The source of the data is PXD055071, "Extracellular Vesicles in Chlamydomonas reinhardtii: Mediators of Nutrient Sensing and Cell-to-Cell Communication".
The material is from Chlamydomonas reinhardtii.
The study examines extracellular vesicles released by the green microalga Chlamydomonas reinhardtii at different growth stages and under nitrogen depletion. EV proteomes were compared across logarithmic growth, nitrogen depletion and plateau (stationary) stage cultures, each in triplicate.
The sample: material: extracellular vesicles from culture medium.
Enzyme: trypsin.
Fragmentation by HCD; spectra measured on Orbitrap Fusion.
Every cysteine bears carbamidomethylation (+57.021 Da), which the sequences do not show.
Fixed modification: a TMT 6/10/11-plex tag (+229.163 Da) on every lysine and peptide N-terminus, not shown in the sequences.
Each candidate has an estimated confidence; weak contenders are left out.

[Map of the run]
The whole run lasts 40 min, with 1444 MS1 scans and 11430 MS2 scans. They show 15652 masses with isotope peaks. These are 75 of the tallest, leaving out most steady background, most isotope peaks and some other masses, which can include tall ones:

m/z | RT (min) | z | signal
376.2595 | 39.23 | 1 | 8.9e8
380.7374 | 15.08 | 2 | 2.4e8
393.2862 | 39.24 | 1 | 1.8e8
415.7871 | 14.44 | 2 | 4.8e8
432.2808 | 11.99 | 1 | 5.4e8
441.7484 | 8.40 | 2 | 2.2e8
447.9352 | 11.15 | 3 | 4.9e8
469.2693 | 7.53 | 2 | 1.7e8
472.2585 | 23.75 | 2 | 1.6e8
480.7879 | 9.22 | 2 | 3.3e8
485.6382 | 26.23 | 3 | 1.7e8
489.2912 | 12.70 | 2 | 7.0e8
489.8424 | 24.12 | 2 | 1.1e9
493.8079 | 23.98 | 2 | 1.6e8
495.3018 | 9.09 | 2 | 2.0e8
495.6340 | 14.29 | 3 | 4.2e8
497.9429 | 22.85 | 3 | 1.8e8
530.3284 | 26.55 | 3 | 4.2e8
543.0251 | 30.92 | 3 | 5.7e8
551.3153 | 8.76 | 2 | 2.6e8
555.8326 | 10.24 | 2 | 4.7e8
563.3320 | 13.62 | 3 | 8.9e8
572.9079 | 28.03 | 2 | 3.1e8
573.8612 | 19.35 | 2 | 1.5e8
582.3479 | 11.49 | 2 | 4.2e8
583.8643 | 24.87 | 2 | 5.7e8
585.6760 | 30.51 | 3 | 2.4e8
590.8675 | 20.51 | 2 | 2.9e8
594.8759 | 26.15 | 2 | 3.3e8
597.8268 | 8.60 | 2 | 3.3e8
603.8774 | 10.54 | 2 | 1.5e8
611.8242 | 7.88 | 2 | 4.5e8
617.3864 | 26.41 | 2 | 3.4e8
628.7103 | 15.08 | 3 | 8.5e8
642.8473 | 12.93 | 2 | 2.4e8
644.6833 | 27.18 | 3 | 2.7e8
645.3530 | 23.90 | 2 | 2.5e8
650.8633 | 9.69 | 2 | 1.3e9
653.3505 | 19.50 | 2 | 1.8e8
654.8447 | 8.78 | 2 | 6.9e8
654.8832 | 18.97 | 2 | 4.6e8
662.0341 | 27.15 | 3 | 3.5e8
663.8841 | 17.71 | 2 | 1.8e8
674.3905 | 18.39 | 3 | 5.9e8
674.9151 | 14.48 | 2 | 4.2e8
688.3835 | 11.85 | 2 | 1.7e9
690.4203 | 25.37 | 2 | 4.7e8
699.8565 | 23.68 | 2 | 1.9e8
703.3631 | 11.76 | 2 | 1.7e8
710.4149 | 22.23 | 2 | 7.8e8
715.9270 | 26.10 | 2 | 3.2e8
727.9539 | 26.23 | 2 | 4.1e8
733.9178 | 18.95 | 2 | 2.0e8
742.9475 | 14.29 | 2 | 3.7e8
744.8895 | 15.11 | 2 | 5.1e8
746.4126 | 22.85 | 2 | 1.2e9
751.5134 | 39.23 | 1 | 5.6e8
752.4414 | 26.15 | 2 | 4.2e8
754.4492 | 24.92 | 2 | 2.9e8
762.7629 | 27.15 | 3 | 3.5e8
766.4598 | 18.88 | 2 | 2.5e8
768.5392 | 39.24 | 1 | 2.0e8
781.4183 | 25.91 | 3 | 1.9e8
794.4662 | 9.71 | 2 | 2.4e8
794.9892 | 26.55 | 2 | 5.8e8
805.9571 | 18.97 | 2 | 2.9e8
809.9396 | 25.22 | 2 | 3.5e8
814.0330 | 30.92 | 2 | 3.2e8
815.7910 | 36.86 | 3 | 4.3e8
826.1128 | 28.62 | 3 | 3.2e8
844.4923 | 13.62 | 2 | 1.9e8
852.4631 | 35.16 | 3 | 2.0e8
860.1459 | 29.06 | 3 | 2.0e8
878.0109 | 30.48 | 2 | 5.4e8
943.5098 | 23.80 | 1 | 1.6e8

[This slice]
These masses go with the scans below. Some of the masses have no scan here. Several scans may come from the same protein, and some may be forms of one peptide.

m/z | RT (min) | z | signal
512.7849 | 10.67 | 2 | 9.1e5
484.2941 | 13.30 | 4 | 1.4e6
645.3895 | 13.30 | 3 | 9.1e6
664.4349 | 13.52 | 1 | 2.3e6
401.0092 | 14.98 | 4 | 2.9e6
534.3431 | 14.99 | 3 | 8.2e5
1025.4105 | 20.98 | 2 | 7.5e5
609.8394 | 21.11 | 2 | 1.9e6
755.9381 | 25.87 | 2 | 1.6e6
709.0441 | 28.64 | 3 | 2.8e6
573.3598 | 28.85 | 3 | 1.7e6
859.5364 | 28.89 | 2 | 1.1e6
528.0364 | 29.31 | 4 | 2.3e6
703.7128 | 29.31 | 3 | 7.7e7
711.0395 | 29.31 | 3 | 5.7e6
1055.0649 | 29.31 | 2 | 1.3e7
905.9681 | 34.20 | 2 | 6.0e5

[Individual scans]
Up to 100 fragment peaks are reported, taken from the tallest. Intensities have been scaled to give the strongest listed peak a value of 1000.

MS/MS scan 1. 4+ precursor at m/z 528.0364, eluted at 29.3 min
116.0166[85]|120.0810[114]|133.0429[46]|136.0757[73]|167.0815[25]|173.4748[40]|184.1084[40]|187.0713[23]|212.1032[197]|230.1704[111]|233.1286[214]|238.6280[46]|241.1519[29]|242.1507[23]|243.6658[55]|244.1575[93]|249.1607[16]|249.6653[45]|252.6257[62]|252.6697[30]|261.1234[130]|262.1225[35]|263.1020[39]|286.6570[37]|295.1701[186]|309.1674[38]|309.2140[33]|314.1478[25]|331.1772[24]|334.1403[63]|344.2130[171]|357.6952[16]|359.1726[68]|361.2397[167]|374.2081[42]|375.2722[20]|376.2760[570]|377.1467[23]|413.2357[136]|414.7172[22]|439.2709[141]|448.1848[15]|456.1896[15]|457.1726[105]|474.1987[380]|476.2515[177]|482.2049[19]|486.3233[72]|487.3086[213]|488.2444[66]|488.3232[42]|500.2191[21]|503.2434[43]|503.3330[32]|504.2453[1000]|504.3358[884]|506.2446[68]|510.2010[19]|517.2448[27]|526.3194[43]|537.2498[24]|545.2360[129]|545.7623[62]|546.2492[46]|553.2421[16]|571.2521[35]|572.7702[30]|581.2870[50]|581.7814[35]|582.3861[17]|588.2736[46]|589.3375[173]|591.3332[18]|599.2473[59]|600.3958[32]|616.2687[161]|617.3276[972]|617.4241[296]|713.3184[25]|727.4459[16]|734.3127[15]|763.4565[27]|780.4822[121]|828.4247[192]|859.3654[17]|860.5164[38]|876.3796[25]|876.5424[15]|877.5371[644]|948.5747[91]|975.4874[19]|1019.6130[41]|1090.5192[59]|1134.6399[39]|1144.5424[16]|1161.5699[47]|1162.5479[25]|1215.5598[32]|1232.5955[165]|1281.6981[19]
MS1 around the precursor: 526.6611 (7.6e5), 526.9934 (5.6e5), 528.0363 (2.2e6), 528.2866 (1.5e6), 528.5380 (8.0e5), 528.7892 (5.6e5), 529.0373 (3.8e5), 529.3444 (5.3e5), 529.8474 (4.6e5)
Possible sequences: {"NCIPNFDAAPYLQK": "confident"}
From: Uncharacterized protein (CHLRE_12g554100v5, A0A2K3D5Y3)
Annotated peaks: 504.25: b2, 617.33: b3, 504.34: y2, 877.54: y5, 376.28: y1, 474.20: int PNFD, 617.42: y3, 233.13: int PY-CO, 487.31: y2-NH3, 212.10: int PN, 828.42: b5, 476.25: a2, 589.34: a3, 344.21: b1, 1232.60: b9, 439.27: y5 2+, 261.12: int PY, 545.24: int PNFDA, 780.48: y4, 120.08: F immonium, 230.17: cleaved tag, 244.16: y2-NH3 2+, 948.57: y6, 136.08: Y immonium, 486.32: y2-H2O, 359.17: int PNF, 334.14: int FDA, 1090.52: b7, 1161.57: b8, 133.04: C(cam) immonium, 374.21: int PYL, 1019.61: y7, 184.11: int PN-CO, 263.10: int FD, 1134.64: y8, 860.52: y5-NH3, 309.21: y3 2+, 600.40: y3-NH3, 1215.56: b9-NH3, 252.67: y2 2+, 763.46: y4-NH3, 242.15: int LQ, 377.15: int NFD, 187.07: int DA, 1281.70: y9, 975.49: b6, 1144.54: b8-NH3, 448.18: int NFDA

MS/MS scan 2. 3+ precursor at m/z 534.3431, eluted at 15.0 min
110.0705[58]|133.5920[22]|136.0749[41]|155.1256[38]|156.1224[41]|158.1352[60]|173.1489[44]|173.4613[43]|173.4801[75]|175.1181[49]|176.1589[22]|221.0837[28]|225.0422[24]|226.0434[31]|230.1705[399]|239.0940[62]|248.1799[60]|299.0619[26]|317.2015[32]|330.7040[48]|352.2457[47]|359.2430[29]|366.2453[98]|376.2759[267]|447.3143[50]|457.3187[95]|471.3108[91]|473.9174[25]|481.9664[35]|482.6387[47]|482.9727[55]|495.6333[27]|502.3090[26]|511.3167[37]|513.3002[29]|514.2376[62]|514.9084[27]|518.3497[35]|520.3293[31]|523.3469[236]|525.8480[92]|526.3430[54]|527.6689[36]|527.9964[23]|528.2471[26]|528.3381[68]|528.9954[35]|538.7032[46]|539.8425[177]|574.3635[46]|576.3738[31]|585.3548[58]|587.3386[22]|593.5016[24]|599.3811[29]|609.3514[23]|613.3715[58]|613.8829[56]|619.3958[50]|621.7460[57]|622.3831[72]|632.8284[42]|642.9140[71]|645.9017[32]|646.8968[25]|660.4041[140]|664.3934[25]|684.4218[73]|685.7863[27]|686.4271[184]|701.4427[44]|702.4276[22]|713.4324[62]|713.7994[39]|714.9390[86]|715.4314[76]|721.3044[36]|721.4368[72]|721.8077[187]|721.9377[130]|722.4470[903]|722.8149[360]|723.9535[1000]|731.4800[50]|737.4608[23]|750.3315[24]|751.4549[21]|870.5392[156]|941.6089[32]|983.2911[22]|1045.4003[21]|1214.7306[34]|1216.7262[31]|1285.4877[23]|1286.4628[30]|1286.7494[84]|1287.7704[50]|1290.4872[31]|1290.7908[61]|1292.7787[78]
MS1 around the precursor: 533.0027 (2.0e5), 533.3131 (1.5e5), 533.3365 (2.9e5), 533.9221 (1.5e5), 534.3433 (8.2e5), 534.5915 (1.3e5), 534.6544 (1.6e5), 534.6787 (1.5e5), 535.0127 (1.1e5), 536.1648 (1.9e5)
Possible sequences: {"SGKPLHFK": "probable"}
From: Peptidyl-prolyl cis-trans isomerase (CHLRE_06g284900v5, A8J282)
Annotated peaks: 230.17: cleaved tag, 376.28: y1, 523.35: y2, 539.84: b6 2+, 870.54: y5, 660.40: y3, 366.25: b3 2+, 471.31: b5 2+, 642.91: y7 2+, 528.34: precursor-H2O 3+, 110.07: H immonium, 613.37: b7 2+, 731.48: b3, 330.70: y3 2+, 941.61: b5, 317.20: b1, 359.24: y1-NH3

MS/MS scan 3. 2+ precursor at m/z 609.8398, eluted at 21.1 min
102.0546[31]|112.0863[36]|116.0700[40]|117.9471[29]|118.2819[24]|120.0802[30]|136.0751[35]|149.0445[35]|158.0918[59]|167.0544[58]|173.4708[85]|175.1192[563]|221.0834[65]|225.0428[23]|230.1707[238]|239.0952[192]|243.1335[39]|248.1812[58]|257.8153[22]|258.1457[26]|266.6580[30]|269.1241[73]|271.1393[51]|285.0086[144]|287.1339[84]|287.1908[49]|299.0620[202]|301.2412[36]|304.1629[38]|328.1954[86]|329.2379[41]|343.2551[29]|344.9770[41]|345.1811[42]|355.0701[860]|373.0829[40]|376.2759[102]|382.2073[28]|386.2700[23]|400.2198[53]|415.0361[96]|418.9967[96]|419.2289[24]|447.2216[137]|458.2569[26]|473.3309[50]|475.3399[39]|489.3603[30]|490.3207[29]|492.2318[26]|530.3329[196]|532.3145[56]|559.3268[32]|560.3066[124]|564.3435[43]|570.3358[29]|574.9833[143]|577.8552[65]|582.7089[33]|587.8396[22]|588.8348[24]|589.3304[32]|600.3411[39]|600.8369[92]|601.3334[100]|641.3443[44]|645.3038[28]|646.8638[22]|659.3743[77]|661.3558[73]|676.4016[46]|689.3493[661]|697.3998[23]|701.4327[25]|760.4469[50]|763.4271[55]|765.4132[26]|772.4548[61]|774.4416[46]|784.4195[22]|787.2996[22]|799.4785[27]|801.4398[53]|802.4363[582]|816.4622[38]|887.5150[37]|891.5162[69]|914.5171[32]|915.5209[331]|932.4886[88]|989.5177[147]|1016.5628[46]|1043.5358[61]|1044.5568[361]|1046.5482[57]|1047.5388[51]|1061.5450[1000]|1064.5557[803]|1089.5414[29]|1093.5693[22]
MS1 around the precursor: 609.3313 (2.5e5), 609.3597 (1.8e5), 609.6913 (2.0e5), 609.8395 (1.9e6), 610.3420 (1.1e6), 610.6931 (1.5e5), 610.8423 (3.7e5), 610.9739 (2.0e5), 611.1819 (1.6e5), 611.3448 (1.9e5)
Possible sequences: {"GCIELLER": "confident"}
From: Uncharacterized protein (CHLRE_03g182450v5, A8JH65)
Annotated peaks: 689.35: b4, 802.44: b5, 175.12: y1, 1044.56: b7, 915.52: b6, 230.17: cleaved tag, 530.33: y4, 447.22: b2, 560.31: b3, 601.33: precursor-NH3 2+, 600.84: precursor-H2O 2+, 932.49: y7, 287.13: y2-NH3, 659.37: y5, 661.36: a4, 772.45: y6, 158.09: y1-NH3, 532.31: a3, 400.22: y3-NH3, 287.19: b1, 1016.56: a7, 774.44: a5, 304.16: y2, 112.09: R-NH3 immonium, 102.05: E immonium, 419.23: a2, 784.42: b5-H2O

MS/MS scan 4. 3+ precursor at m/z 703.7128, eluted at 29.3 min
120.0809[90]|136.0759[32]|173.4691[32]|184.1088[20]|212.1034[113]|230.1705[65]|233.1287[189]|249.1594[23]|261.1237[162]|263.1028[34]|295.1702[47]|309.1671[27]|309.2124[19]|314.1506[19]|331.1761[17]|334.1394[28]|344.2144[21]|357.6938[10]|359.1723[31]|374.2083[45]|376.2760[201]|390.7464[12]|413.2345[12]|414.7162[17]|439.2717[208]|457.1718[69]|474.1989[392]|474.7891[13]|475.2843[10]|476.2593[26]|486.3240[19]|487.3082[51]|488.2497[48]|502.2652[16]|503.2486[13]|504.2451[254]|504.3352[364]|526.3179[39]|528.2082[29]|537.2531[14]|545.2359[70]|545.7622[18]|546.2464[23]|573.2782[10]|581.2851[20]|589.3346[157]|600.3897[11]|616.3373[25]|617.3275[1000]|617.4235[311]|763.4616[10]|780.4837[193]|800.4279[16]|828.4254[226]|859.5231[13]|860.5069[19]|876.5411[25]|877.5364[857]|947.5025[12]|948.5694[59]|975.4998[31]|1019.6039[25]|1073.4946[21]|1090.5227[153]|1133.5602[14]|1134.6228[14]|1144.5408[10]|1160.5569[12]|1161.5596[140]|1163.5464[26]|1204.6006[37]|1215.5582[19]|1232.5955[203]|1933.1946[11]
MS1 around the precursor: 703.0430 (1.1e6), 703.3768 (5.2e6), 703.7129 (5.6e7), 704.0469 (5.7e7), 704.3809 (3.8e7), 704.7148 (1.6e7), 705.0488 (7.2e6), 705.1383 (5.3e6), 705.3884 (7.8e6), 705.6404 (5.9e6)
Same neutral mass as scan 1, at another charge and at about the same time. The peaks in common include scan 1's y2, y3, y3 2+, y4, y5, y5 2+, y6 and y7.
Possible sequences: {"NCIPNFDAAPYLQK": "confident"}
From: Uncharacterized protein (CHLRE_12g554100v5, A0A2K3D5Y3)
Annotated peaks: 617.33: b3, 877.54: y5, 474.20: int PNFD, 504.34: y2, 617.42: y3, 504.25: b2, 828.43: b5, 439.27: y5 2+, 1232.60: b9, 376.28: y1, 780.48: y4, 233.13: int PY-CO, 261.12: int PY, 589.33: a3, 1090.52: b7, 1161.56: b8, 212.10: int PN, 120.08: F immonium, 545.24: int PNFDA, 230.17: cleaved tag, 948.57: y6, 487.31: y2-NH3, 374.21: int PYL, 1204.60: a9, 263.10: int FD, 136.08: Y immonium, 975.50: b6, 359.17: int PNF, 334.14: int FDA, 1019.60: y7, 344.21: b1, 1073.49: b7-NH3, 184.11: int PN-CO, 309.21: y3 2+, 1215.56: b9-NH3, 860.51: y5-NH3, 486.32: y2-H2O, 502.27: int PYLQ, 800.43: a5, 1133.56: a8, 474.79: y6 2+, 947.50: a6, 390.75: y4 2+, 600.39: y3-NH3, 763.46: y4-NH3, 1144.54: b8-NH3

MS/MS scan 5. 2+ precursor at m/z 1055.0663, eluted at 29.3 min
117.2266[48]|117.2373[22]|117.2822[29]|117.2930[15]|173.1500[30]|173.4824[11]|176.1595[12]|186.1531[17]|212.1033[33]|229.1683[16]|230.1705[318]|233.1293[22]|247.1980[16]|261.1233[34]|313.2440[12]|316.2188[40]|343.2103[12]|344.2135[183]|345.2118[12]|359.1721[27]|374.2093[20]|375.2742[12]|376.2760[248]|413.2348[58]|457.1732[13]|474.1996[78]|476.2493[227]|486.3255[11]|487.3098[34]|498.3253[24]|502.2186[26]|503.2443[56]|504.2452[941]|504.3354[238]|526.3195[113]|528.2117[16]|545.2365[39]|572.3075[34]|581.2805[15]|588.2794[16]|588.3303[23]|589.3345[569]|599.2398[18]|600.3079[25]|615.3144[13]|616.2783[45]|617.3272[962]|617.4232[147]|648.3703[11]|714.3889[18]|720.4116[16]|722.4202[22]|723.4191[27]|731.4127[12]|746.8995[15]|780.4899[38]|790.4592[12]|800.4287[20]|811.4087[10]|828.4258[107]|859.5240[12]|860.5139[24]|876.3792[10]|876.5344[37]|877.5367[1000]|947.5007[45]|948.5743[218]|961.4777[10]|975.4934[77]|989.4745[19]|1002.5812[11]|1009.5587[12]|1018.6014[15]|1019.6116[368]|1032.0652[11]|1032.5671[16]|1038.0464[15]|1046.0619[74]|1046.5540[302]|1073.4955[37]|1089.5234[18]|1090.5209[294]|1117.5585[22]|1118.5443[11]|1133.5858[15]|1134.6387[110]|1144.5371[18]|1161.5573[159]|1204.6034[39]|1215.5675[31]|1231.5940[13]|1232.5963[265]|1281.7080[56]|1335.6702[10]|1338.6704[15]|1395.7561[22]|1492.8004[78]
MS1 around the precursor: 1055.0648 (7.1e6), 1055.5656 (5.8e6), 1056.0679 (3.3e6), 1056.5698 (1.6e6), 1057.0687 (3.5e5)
Same neutral mass as scan 4, in a different charge state and at about the same time. The peaks in common include scan 4's b9, y1, y2, y3, y4, y5, y6 and y7.
Possible sequences: {"NCIPNFDAAPYLQK": "confident"}
From: Uncharacterized protein (CHLRE_12g554100v5, A0A2K3D5Y3)
Annotated peaks: 877.54: y5, 617.33: b3, 504.25: b2, 589.33: a3, 1019.61: y7, 230.17: cleaved tag, 1046.55: precursor-NH3 2+, 1090.52: b7, 1232.60: b9, 376.28: y1, 504.34: y2, 476.25: a2, 948.57: y6, 344.21: b1, 1161.56: b8, 617.42: y3, 1134.64: y8, 828.43: b5, 1492.80: y11, 474.20: int PNFD, 975.49: b6, 1046.06: precursor-H2O 2+, 1281.71: y9, 947.50: a6, 616.28: int PNFDAA, 316.22: a1, 545.24: int PNFDA, 1204.60: a9, 780.49: y4, 1073.50: b7-NH3, 487.31: y2-NH3, 261.12: int PY, 212.10: int PN, 1215.57: b9-NH3, 359.17: int PNF, 600.31: b3-NH3, 860.51: y5-NH3, 233.13: int PY-CO, 1395.76: y10, 374.21: int PYL, 800.43: a5, 714.39: b4, 1144.54: b8-NH3, 746.90: y11 2+, 1002.58: y7-NH3, 486.33: y2-H2O

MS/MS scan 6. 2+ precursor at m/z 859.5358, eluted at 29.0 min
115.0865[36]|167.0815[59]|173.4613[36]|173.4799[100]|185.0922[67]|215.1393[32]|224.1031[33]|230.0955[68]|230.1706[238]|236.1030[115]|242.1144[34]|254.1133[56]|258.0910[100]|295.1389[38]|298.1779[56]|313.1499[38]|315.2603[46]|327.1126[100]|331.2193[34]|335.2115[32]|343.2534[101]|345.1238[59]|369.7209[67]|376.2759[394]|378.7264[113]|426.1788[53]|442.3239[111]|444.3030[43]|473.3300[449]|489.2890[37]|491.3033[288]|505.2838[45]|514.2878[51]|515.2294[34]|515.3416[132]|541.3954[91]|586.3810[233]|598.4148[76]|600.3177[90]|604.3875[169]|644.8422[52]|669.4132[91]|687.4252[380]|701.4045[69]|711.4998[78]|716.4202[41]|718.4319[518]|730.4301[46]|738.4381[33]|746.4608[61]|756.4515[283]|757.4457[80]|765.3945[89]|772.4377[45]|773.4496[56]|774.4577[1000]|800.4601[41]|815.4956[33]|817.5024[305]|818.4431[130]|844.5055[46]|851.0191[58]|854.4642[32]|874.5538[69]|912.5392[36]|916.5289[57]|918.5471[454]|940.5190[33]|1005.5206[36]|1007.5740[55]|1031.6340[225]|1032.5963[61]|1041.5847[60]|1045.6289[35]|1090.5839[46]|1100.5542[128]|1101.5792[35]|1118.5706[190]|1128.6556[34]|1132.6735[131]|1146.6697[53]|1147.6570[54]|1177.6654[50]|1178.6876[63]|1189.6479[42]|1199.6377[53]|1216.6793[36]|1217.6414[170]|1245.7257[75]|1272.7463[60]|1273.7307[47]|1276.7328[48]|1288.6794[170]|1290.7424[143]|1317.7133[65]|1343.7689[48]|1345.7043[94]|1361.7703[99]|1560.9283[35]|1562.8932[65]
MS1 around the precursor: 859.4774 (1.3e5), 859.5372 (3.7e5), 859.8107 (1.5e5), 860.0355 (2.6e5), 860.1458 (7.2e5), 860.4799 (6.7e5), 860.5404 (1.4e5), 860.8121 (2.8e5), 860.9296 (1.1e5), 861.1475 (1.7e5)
Possible sequences: {"IVVGLYGNTVPK": "confident"}
From: Peptidyl-prolyl cis-trans isomerase (CHLRE_06g284900v5, A8J282)
Annotated peaks: 473.33: y2, 376.28: y1, 230.17: cleaved tag, 442.32: b2, 343.25: b1, 541.40: b3, 711.50: b5, 598.41: b4, 1245.73: b10, 874.55: b6, 851.02: precursor-NH3 2+, 1007.57: y7, 1146.67: b9, 1177.67: y9, 1276.73: y10, 315.26: a1, 844.51: y6, 1045.63: b8, 1128.66: b9-H2O
Probably mixed in: TLAATSPCSVAGTTLTVNLDK [z=3] - 444.30: b2, 491.30: y2, 515.34: b3, 604.39: y3, 687.43: b5, 718.43: y4, 774.46: b6, 817.50: y5, 918.55: y6, 1031.63: y7, 1118.57: b9, 1132.67: y8, 1217.64: b10, 1288.68: b11, 1290.74: y10, 1345.70: b12

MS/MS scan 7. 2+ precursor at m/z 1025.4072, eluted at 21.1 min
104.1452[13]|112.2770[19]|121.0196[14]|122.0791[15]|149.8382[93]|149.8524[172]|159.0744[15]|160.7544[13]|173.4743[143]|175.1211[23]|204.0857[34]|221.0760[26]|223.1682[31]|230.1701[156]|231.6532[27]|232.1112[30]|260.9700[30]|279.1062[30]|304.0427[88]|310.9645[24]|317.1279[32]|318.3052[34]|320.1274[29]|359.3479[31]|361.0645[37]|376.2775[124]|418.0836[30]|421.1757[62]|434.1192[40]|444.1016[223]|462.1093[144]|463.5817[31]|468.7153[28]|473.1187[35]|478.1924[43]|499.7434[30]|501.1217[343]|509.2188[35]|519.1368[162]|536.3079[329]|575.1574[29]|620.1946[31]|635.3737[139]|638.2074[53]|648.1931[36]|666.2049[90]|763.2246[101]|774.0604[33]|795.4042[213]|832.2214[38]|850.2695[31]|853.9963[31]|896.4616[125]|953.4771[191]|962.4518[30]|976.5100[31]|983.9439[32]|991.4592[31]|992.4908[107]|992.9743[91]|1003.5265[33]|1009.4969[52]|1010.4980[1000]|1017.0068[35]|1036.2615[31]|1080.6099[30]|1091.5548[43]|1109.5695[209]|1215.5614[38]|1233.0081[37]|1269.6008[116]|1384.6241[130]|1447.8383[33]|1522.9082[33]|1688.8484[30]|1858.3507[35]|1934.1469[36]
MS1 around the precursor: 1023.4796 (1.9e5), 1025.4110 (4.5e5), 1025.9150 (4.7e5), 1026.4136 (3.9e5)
Possible sequences: no peptide assigned

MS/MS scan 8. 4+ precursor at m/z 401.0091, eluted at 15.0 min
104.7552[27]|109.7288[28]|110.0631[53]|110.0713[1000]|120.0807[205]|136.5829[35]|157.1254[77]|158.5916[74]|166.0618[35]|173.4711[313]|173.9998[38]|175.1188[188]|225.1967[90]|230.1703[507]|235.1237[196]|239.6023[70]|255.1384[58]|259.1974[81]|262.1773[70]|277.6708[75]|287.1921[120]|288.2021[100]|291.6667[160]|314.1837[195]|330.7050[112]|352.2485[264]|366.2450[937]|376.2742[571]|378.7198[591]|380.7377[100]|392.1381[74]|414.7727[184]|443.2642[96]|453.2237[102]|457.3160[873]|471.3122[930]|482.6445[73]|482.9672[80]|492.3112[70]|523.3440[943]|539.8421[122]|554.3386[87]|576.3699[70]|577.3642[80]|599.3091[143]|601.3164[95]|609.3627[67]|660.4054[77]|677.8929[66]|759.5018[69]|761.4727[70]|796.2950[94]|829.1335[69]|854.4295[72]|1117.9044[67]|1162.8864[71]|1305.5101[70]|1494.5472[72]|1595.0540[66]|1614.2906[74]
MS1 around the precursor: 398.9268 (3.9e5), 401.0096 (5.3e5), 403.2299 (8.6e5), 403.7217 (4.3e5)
Same neutral mass as scan 2, at another charge and at about the same time. The peaks in common include that scan's b3 2+, b5 2+, b6 2+, y1, y2, y3 and y3 2+.
Possible sequences: {"SGKPLHFK": "probable"}
From: Peptidyl-prolyl cis-trans isomerase (CHLRE_06g284900v5, A8J282)
Annotated peaks: 110.07: H immonium, 523.34: y2, 366.25: b3 2+, 471.31: b5 2+, 376.27: y1, 230.17: cleaved tag, 120.08: F immonium, 414.77: b4 2+, 539.84: b6 2+, 330.71: y3 2+, 660.41: y3, 262.18: y2 2+

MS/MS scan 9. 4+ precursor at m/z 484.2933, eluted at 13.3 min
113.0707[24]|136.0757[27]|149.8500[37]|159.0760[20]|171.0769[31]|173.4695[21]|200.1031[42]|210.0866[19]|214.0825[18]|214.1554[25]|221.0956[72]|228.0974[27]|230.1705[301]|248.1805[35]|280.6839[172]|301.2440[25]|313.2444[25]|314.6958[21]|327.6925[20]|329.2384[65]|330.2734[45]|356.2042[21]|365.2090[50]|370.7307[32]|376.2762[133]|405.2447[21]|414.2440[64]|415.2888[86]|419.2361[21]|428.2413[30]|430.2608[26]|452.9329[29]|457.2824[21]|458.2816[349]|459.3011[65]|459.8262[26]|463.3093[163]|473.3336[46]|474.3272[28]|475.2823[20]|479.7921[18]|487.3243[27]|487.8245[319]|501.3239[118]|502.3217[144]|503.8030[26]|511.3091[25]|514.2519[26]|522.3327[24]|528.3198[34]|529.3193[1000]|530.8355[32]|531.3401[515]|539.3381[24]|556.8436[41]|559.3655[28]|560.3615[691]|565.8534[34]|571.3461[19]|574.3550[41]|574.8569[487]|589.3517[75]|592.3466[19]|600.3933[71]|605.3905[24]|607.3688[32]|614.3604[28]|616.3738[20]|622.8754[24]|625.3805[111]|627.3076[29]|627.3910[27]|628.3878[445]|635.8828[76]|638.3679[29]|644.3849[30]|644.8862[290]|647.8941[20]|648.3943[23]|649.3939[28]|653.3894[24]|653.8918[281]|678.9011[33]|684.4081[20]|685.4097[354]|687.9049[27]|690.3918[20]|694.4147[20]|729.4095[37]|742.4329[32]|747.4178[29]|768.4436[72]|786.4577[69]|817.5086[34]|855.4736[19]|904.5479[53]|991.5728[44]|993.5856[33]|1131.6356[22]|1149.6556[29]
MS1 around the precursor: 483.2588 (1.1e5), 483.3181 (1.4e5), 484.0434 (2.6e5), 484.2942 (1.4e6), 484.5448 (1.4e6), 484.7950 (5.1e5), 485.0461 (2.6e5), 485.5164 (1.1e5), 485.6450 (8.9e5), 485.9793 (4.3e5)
Possible sequences: {"VEAVGTSSGKPSK": "confident"}
From: Peptidyl-prolyl cis-trans isomerase (CHLRE_06g284900v5, A8J282)
Annotated peaks: 529.32: b3, 560.36: y3, 531.34: y6 2+, 574.86: y7 2+, 628.39: b4, 685.41: b5, 458.28: b2, 487.82: y5 2+, 230.17: cleaved tag, 644.89: y9-H2O 2+, 653.89: y9 2+, 280.68: y3 2+, 463.31: y2, 502.32: int SGK, 376.28: y1, 501.32: a3, 625.38: y8 2+, 415.29: int GK, 589.35: int SSGK, 768.44: b6-H2O, 600.39: a4, 786.46: b6, 329.24: b1, 565.85: y7-H2O 2+, 678.90: b10-H2O 2+, 687.90: b10 2+, 301.24: a1, 511.31: b3-H2O, 522.33: y6-H2O 2+, 159.08: int GT, 694.41: y10-H2O 2+, 616.37: y8-H2O 2+, 855.47: b7-H2O, 479.79: precursor-H2O 4+

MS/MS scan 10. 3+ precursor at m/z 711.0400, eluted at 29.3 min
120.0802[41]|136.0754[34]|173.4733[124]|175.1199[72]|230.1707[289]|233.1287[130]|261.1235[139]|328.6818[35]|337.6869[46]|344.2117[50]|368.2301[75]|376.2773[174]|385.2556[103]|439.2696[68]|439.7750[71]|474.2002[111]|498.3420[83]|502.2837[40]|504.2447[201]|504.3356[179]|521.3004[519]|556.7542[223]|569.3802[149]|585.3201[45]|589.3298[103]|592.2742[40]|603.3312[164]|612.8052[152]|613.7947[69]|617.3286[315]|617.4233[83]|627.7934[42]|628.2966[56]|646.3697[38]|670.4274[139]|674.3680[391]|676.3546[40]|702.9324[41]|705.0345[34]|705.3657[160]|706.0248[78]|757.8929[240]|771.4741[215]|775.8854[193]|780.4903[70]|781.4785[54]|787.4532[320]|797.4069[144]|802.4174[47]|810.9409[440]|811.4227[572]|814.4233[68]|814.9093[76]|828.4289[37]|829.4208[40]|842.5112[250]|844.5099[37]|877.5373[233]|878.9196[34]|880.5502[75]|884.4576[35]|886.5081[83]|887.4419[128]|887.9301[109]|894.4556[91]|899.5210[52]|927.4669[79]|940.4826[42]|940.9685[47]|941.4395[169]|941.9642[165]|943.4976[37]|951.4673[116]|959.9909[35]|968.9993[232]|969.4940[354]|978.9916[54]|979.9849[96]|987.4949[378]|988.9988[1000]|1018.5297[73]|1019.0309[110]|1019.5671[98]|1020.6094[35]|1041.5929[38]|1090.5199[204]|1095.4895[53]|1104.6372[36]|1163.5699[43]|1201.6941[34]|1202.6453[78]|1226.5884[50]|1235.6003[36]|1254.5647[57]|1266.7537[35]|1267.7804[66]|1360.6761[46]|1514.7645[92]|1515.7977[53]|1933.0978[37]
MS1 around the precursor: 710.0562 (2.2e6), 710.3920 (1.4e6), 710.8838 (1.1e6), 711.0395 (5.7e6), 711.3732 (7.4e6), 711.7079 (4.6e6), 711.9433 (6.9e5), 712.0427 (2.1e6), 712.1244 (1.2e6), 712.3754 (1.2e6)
Possible sequences: no reliable match

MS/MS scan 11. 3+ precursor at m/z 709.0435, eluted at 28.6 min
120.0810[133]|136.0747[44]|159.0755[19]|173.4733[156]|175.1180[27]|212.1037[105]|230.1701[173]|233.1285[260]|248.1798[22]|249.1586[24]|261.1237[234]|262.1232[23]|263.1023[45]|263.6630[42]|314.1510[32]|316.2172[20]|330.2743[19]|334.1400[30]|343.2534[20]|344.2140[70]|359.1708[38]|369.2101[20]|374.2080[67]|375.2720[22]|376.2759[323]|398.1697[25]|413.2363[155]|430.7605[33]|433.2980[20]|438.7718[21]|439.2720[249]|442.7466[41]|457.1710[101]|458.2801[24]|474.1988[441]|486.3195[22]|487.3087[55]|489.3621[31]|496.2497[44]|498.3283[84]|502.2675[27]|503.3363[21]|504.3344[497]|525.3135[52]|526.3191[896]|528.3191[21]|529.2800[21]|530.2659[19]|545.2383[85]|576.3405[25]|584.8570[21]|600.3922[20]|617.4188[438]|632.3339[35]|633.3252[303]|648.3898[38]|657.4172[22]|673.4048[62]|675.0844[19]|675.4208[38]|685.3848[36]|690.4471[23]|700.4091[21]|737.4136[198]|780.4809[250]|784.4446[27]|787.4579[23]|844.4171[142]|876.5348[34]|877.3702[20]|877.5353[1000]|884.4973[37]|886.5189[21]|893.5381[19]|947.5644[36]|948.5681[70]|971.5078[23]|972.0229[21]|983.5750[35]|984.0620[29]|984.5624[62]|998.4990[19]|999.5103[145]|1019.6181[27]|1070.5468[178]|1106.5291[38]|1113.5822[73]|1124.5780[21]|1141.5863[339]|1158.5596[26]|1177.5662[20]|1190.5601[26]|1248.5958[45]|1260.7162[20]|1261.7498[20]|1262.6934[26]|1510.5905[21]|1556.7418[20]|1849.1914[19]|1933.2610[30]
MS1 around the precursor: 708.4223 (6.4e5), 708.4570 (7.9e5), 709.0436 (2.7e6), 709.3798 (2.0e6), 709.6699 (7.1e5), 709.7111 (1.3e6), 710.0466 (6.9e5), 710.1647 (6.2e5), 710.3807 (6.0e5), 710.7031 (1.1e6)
Possible sequences: not identified

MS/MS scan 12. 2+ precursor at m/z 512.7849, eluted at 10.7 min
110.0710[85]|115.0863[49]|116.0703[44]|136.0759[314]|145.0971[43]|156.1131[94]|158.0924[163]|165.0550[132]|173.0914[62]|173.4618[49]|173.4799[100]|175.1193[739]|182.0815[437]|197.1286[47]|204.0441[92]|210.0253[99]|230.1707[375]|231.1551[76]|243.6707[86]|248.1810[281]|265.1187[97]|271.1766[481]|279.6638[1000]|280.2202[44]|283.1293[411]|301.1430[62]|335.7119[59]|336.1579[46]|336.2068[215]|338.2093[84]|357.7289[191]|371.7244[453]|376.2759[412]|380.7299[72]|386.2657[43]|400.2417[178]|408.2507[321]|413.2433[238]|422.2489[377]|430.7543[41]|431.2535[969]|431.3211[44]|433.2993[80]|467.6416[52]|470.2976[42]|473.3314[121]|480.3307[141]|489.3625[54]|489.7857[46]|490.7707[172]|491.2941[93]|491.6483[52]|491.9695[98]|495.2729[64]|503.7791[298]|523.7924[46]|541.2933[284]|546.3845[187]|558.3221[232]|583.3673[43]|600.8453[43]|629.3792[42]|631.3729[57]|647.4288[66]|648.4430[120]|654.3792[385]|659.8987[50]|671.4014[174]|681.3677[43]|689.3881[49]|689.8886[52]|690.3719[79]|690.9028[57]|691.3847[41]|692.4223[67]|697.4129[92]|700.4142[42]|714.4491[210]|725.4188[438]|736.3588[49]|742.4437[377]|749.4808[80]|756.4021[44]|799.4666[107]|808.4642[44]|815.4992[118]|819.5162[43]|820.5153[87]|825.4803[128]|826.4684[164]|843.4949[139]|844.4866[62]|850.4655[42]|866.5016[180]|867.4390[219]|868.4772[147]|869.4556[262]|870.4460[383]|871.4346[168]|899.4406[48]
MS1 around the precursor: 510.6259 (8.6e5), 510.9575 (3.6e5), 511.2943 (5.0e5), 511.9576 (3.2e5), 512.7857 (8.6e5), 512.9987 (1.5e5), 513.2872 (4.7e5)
Possible sequences: {"RGDLATY": "probable"}
From: Cytochrome b6-f complex subunit 5 (petG, Q08362)
Annotated peaks: 371.72: b5 2+, 725.42: b5-NH3, 182.08: y1, 283.13: y2, 654.38: b4-NH3, 742.44: b5, 422.25: b6 2+, 230.17: cleaved tag, 136.08: Y immonium, 503.78: precursor-H2O 2+, 541.29: b3-NH3, 413.24: b6-H2O 2+, 558.32: b3, 336.21: b4 2+, 714.45: a5, 671.40: b4, 826.47: b6-NH3, 843.49: b6, 825.48: b6-H2O, 815.50: a6, 265.12: y2-H2O, 336.16: y3-H2O

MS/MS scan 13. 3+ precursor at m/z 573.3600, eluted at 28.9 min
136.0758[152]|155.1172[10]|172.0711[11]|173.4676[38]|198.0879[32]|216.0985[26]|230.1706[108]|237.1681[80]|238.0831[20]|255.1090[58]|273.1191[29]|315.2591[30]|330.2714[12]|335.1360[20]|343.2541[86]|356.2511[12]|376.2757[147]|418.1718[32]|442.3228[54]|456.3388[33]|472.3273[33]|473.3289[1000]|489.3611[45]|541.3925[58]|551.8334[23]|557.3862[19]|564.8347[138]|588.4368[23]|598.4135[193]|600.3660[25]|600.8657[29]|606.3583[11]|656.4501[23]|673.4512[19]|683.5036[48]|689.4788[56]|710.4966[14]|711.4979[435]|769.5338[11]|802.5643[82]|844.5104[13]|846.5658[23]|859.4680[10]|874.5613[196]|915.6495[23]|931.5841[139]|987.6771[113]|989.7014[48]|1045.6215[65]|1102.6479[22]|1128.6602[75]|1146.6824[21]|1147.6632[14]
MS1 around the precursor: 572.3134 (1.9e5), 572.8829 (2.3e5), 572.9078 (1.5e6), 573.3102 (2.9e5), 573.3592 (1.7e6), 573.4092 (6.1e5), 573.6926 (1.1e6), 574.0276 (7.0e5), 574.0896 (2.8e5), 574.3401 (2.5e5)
The same neutral mass as scan 6, in a different charge state and at about the same time. The peaks in common include scan 6's b4, b5, b6, b8, b9, y1, y2 and y6.
Possible sequences: {"IVVGLYGNTVPK": "confident"}
From: Peptidyl-prolyl cis-trans isomerase (CHLRE_06g284900v5, A8J282)
Annotated peaks: 473.33: y2, 711.50: b5, 874.56: b6, 598.41: b4, 136.08: Y immonium, 376.28: y1, 931.58: b7, 230.17: cleaved tag, 343.25: b1, 237.17: y2 2+, 1128.66: b9-H2O, 1045.62: b8, 541.39: b3, 255.11: int GNT-H2O, 442.32: b2, 683.50: a5, 198.09: int NT-H2O, 315.26: a1, 273.12: int GNT, 216.10: int NT, 846.57: a6, 1102.65: y8-H2O, 1146.68: b9, 335.14: int YGN, 673.45: y4, 844.51: y6, 172.07: int GN

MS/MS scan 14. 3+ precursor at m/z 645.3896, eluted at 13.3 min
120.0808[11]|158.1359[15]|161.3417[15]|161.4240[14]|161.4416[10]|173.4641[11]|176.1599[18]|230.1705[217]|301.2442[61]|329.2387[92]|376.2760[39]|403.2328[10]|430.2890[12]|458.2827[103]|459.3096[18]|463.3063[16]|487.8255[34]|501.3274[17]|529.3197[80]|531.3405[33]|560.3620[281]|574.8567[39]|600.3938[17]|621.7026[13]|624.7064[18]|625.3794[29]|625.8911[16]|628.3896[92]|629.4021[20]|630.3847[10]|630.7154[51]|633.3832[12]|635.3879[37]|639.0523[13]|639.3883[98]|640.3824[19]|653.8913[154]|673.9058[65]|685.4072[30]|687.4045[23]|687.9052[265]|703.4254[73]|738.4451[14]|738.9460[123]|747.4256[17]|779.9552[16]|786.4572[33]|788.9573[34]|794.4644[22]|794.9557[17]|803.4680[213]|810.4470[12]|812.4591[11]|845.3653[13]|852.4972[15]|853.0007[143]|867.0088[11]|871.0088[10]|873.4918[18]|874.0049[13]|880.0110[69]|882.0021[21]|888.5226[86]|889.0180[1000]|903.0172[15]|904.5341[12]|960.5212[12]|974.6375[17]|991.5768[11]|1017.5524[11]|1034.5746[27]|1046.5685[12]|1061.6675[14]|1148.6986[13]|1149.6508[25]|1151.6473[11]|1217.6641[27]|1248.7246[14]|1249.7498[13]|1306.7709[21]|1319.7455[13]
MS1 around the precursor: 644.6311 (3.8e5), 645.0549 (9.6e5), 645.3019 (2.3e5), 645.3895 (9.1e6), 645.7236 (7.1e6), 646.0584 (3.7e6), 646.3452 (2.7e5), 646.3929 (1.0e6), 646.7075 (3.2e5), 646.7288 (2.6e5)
Same neutral mass as scan 9, in a different charge state and at about the same time. Recurring here: that scan's y1, y2, y3, y5 2+, y6 2+, y7 2+, y8 2+ and y9 2+.
Possible sequences: {"VEAVGTSSGKPSK": "confident"}
From: Peptidyl-prolyl cis-trans isomerase (CHLRE_06g284900v5, A8J282)
Annotated peaks: 560.36: y3, 687.91: b10 2+, 230.17: cleaved tag, 803.47: y12 2+, 653.89: y9 2+, 738.95: y11 2+, 458.28: b2, 639.39: precursor-H2O 3+, 628.39: b4, 329.24: b1, 529.32: b3, 703.43: y10 2+, 301.24: a1, 376.28: y1, 574.86: y7 2+, 487.83: y5 2+, 786.46: b6, 531.34: y6 2+, 685.41: b5, 625.38: y8 2+, 794.46: y12-H2O 2+, 1306.77: y9, 873.49: b7, 459.31: y4 2+, 501.33: a3, 974.64: y5, 794.96: y12-NH3 2+, 600.39: a4, 779.96: b12 2+, 463.31: y2, 1061.67: y6, 1148.70: y7, 1249.75: y8, 430.29: a2, 960.52: b8, 1017.55: b9

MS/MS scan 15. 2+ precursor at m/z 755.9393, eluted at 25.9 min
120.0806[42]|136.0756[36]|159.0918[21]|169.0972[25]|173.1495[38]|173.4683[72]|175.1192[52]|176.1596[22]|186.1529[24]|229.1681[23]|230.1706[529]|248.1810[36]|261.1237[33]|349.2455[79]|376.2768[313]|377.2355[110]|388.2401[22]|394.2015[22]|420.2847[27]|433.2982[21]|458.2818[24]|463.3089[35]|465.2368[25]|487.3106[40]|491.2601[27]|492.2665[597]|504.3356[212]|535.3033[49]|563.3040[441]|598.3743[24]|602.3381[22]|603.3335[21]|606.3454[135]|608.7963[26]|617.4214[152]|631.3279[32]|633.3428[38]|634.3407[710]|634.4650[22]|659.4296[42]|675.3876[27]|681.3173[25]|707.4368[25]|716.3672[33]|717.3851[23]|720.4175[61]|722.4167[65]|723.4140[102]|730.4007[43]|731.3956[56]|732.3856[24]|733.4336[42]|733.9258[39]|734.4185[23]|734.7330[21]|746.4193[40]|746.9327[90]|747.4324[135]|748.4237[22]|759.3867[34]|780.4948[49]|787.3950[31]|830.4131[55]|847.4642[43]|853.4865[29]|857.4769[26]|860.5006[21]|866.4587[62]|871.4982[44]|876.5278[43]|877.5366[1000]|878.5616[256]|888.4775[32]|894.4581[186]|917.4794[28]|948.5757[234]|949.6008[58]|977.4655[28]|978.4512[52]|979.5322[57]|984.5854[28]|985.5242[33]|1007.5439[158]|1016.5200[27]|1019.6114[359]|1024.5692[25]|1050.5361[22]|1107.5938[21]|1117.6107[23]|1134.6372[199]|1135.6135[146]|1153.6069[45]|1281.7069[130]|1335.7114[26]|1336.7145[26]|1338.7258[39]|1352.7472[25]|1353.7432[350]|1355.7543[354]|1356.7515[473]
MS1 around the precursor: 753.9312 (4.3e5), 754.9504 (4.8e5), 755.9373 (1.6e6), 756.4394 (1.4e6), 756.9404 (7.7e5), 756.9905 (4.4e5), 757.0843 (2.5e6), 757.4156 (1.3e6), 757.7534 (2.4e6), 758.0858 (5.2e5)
Against scan 1, the neutral mass is about 598.25 Da lighter. The peaks in common include that scan's y1, y2, y3, y5, y6, y7 and y8. Shifted by that mass: that scan's b6 to 377.24 (b1 here), b7 to 492.27 (b2 here), b8 to 563.30 (b3 here), b9 to 634.34 (b4 here).
Possible sequences: {"FDAAPYLQK": "confident"}
From: Uncharacterized protein (CHLRE_12g554100v5, A0A2K3D5Y3)
Annotated peaks: 877.54: y5, 634.34: b4, 492.27: b2, 230.17: cleaved tag, 563.30: b3, 1019.61: y7, 376.28: y1, 948.58: y6, 504.34: y2, 1134.64: y8, 894.46: b6, 1007.54: b7, 617.42: y3, 606.35: a4, 747.43: precursor-NH3 2+, 377.24: b1, 746.93: precursor-H2O 2+, 349.25: a1, 866.46: a6, 731.40: b5, 120.08: F immonium, 487.31: y2-NH3, 136.08: Y immonium, 261.12: int PY, 169.10: int AP, 1117.61: y8-NH3

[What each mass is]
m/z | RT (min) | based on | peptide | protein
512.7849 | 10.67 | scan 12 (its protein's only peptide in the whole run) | RGDLATY | petG (rests on one peptide)
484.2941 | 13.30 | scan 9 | VEAVGTSSGKPSK | Peptidyl-prolyl cis-trans isomerase (A8J282)
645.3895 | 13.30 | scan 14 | VEAVGTSSGKPSK | Peptidyl-prolyl cis-trans isomerase (A8J282)
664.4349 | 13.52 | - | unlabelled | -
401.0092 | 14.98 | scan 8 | SGKPLHFK | Peptidyl-prolyl cis-trans isomerase (A8J282)
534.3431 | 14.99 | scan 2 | SGKPLHFK | Peptidyl-prolyl cis-trans isomerase (A8J282)
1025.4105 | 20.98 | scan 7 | unlabelled | -
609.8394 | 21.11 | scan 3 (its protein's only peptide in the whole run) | GCIELLER | Uncharacterized protein (A8JH65) (rests on one peptide)
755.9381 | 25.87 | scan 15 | FDAAPYLQK | Uncharacterized protein (A0A2K3D5Y3)
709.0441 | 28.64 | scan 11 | unlabelled | -
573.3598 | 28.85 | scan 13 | IVVGLYGNTVPK | Peptidyl-prolyl cis-trans isomerase (A8J282)
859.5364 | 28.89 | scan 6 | IVVGLYGNTVPK | Peptidyl-prolyl cis-trans isomerase (A8J282)
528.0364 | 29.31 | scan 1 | NCIPNFDAAPYLQK | Uncharacterized protein (A0A2K3D5Y3)
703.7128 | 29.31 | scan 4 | NCIPNFDAAPYLQK | Uncharacterized protein (A0A2K3D5Y3)
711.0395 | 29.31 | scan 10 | unlabelled | -
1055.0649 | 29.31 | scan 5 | NCIPNFDAAPYLQK | Uncharacterized protein (A0A2K3D5Y3)
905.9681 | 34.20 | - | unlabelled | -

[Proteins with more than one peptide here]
- Scans 1, 4, 5 and 15: 2 peptides of Uncharacterized protein (CHLRE_12g554100v5, A0A2K3D5Y3). These scans cover residues 86-99 of its 407 residues.
- Scans 2, 6, 8, 9, 13 and 14: 3 peptides of Peptidyl-prolyl cis-trans isomerase (CHLRE_06g284900v5, A8J282). These scans cover residues 69-80, 98-105 and 198-210 of its 222 residues.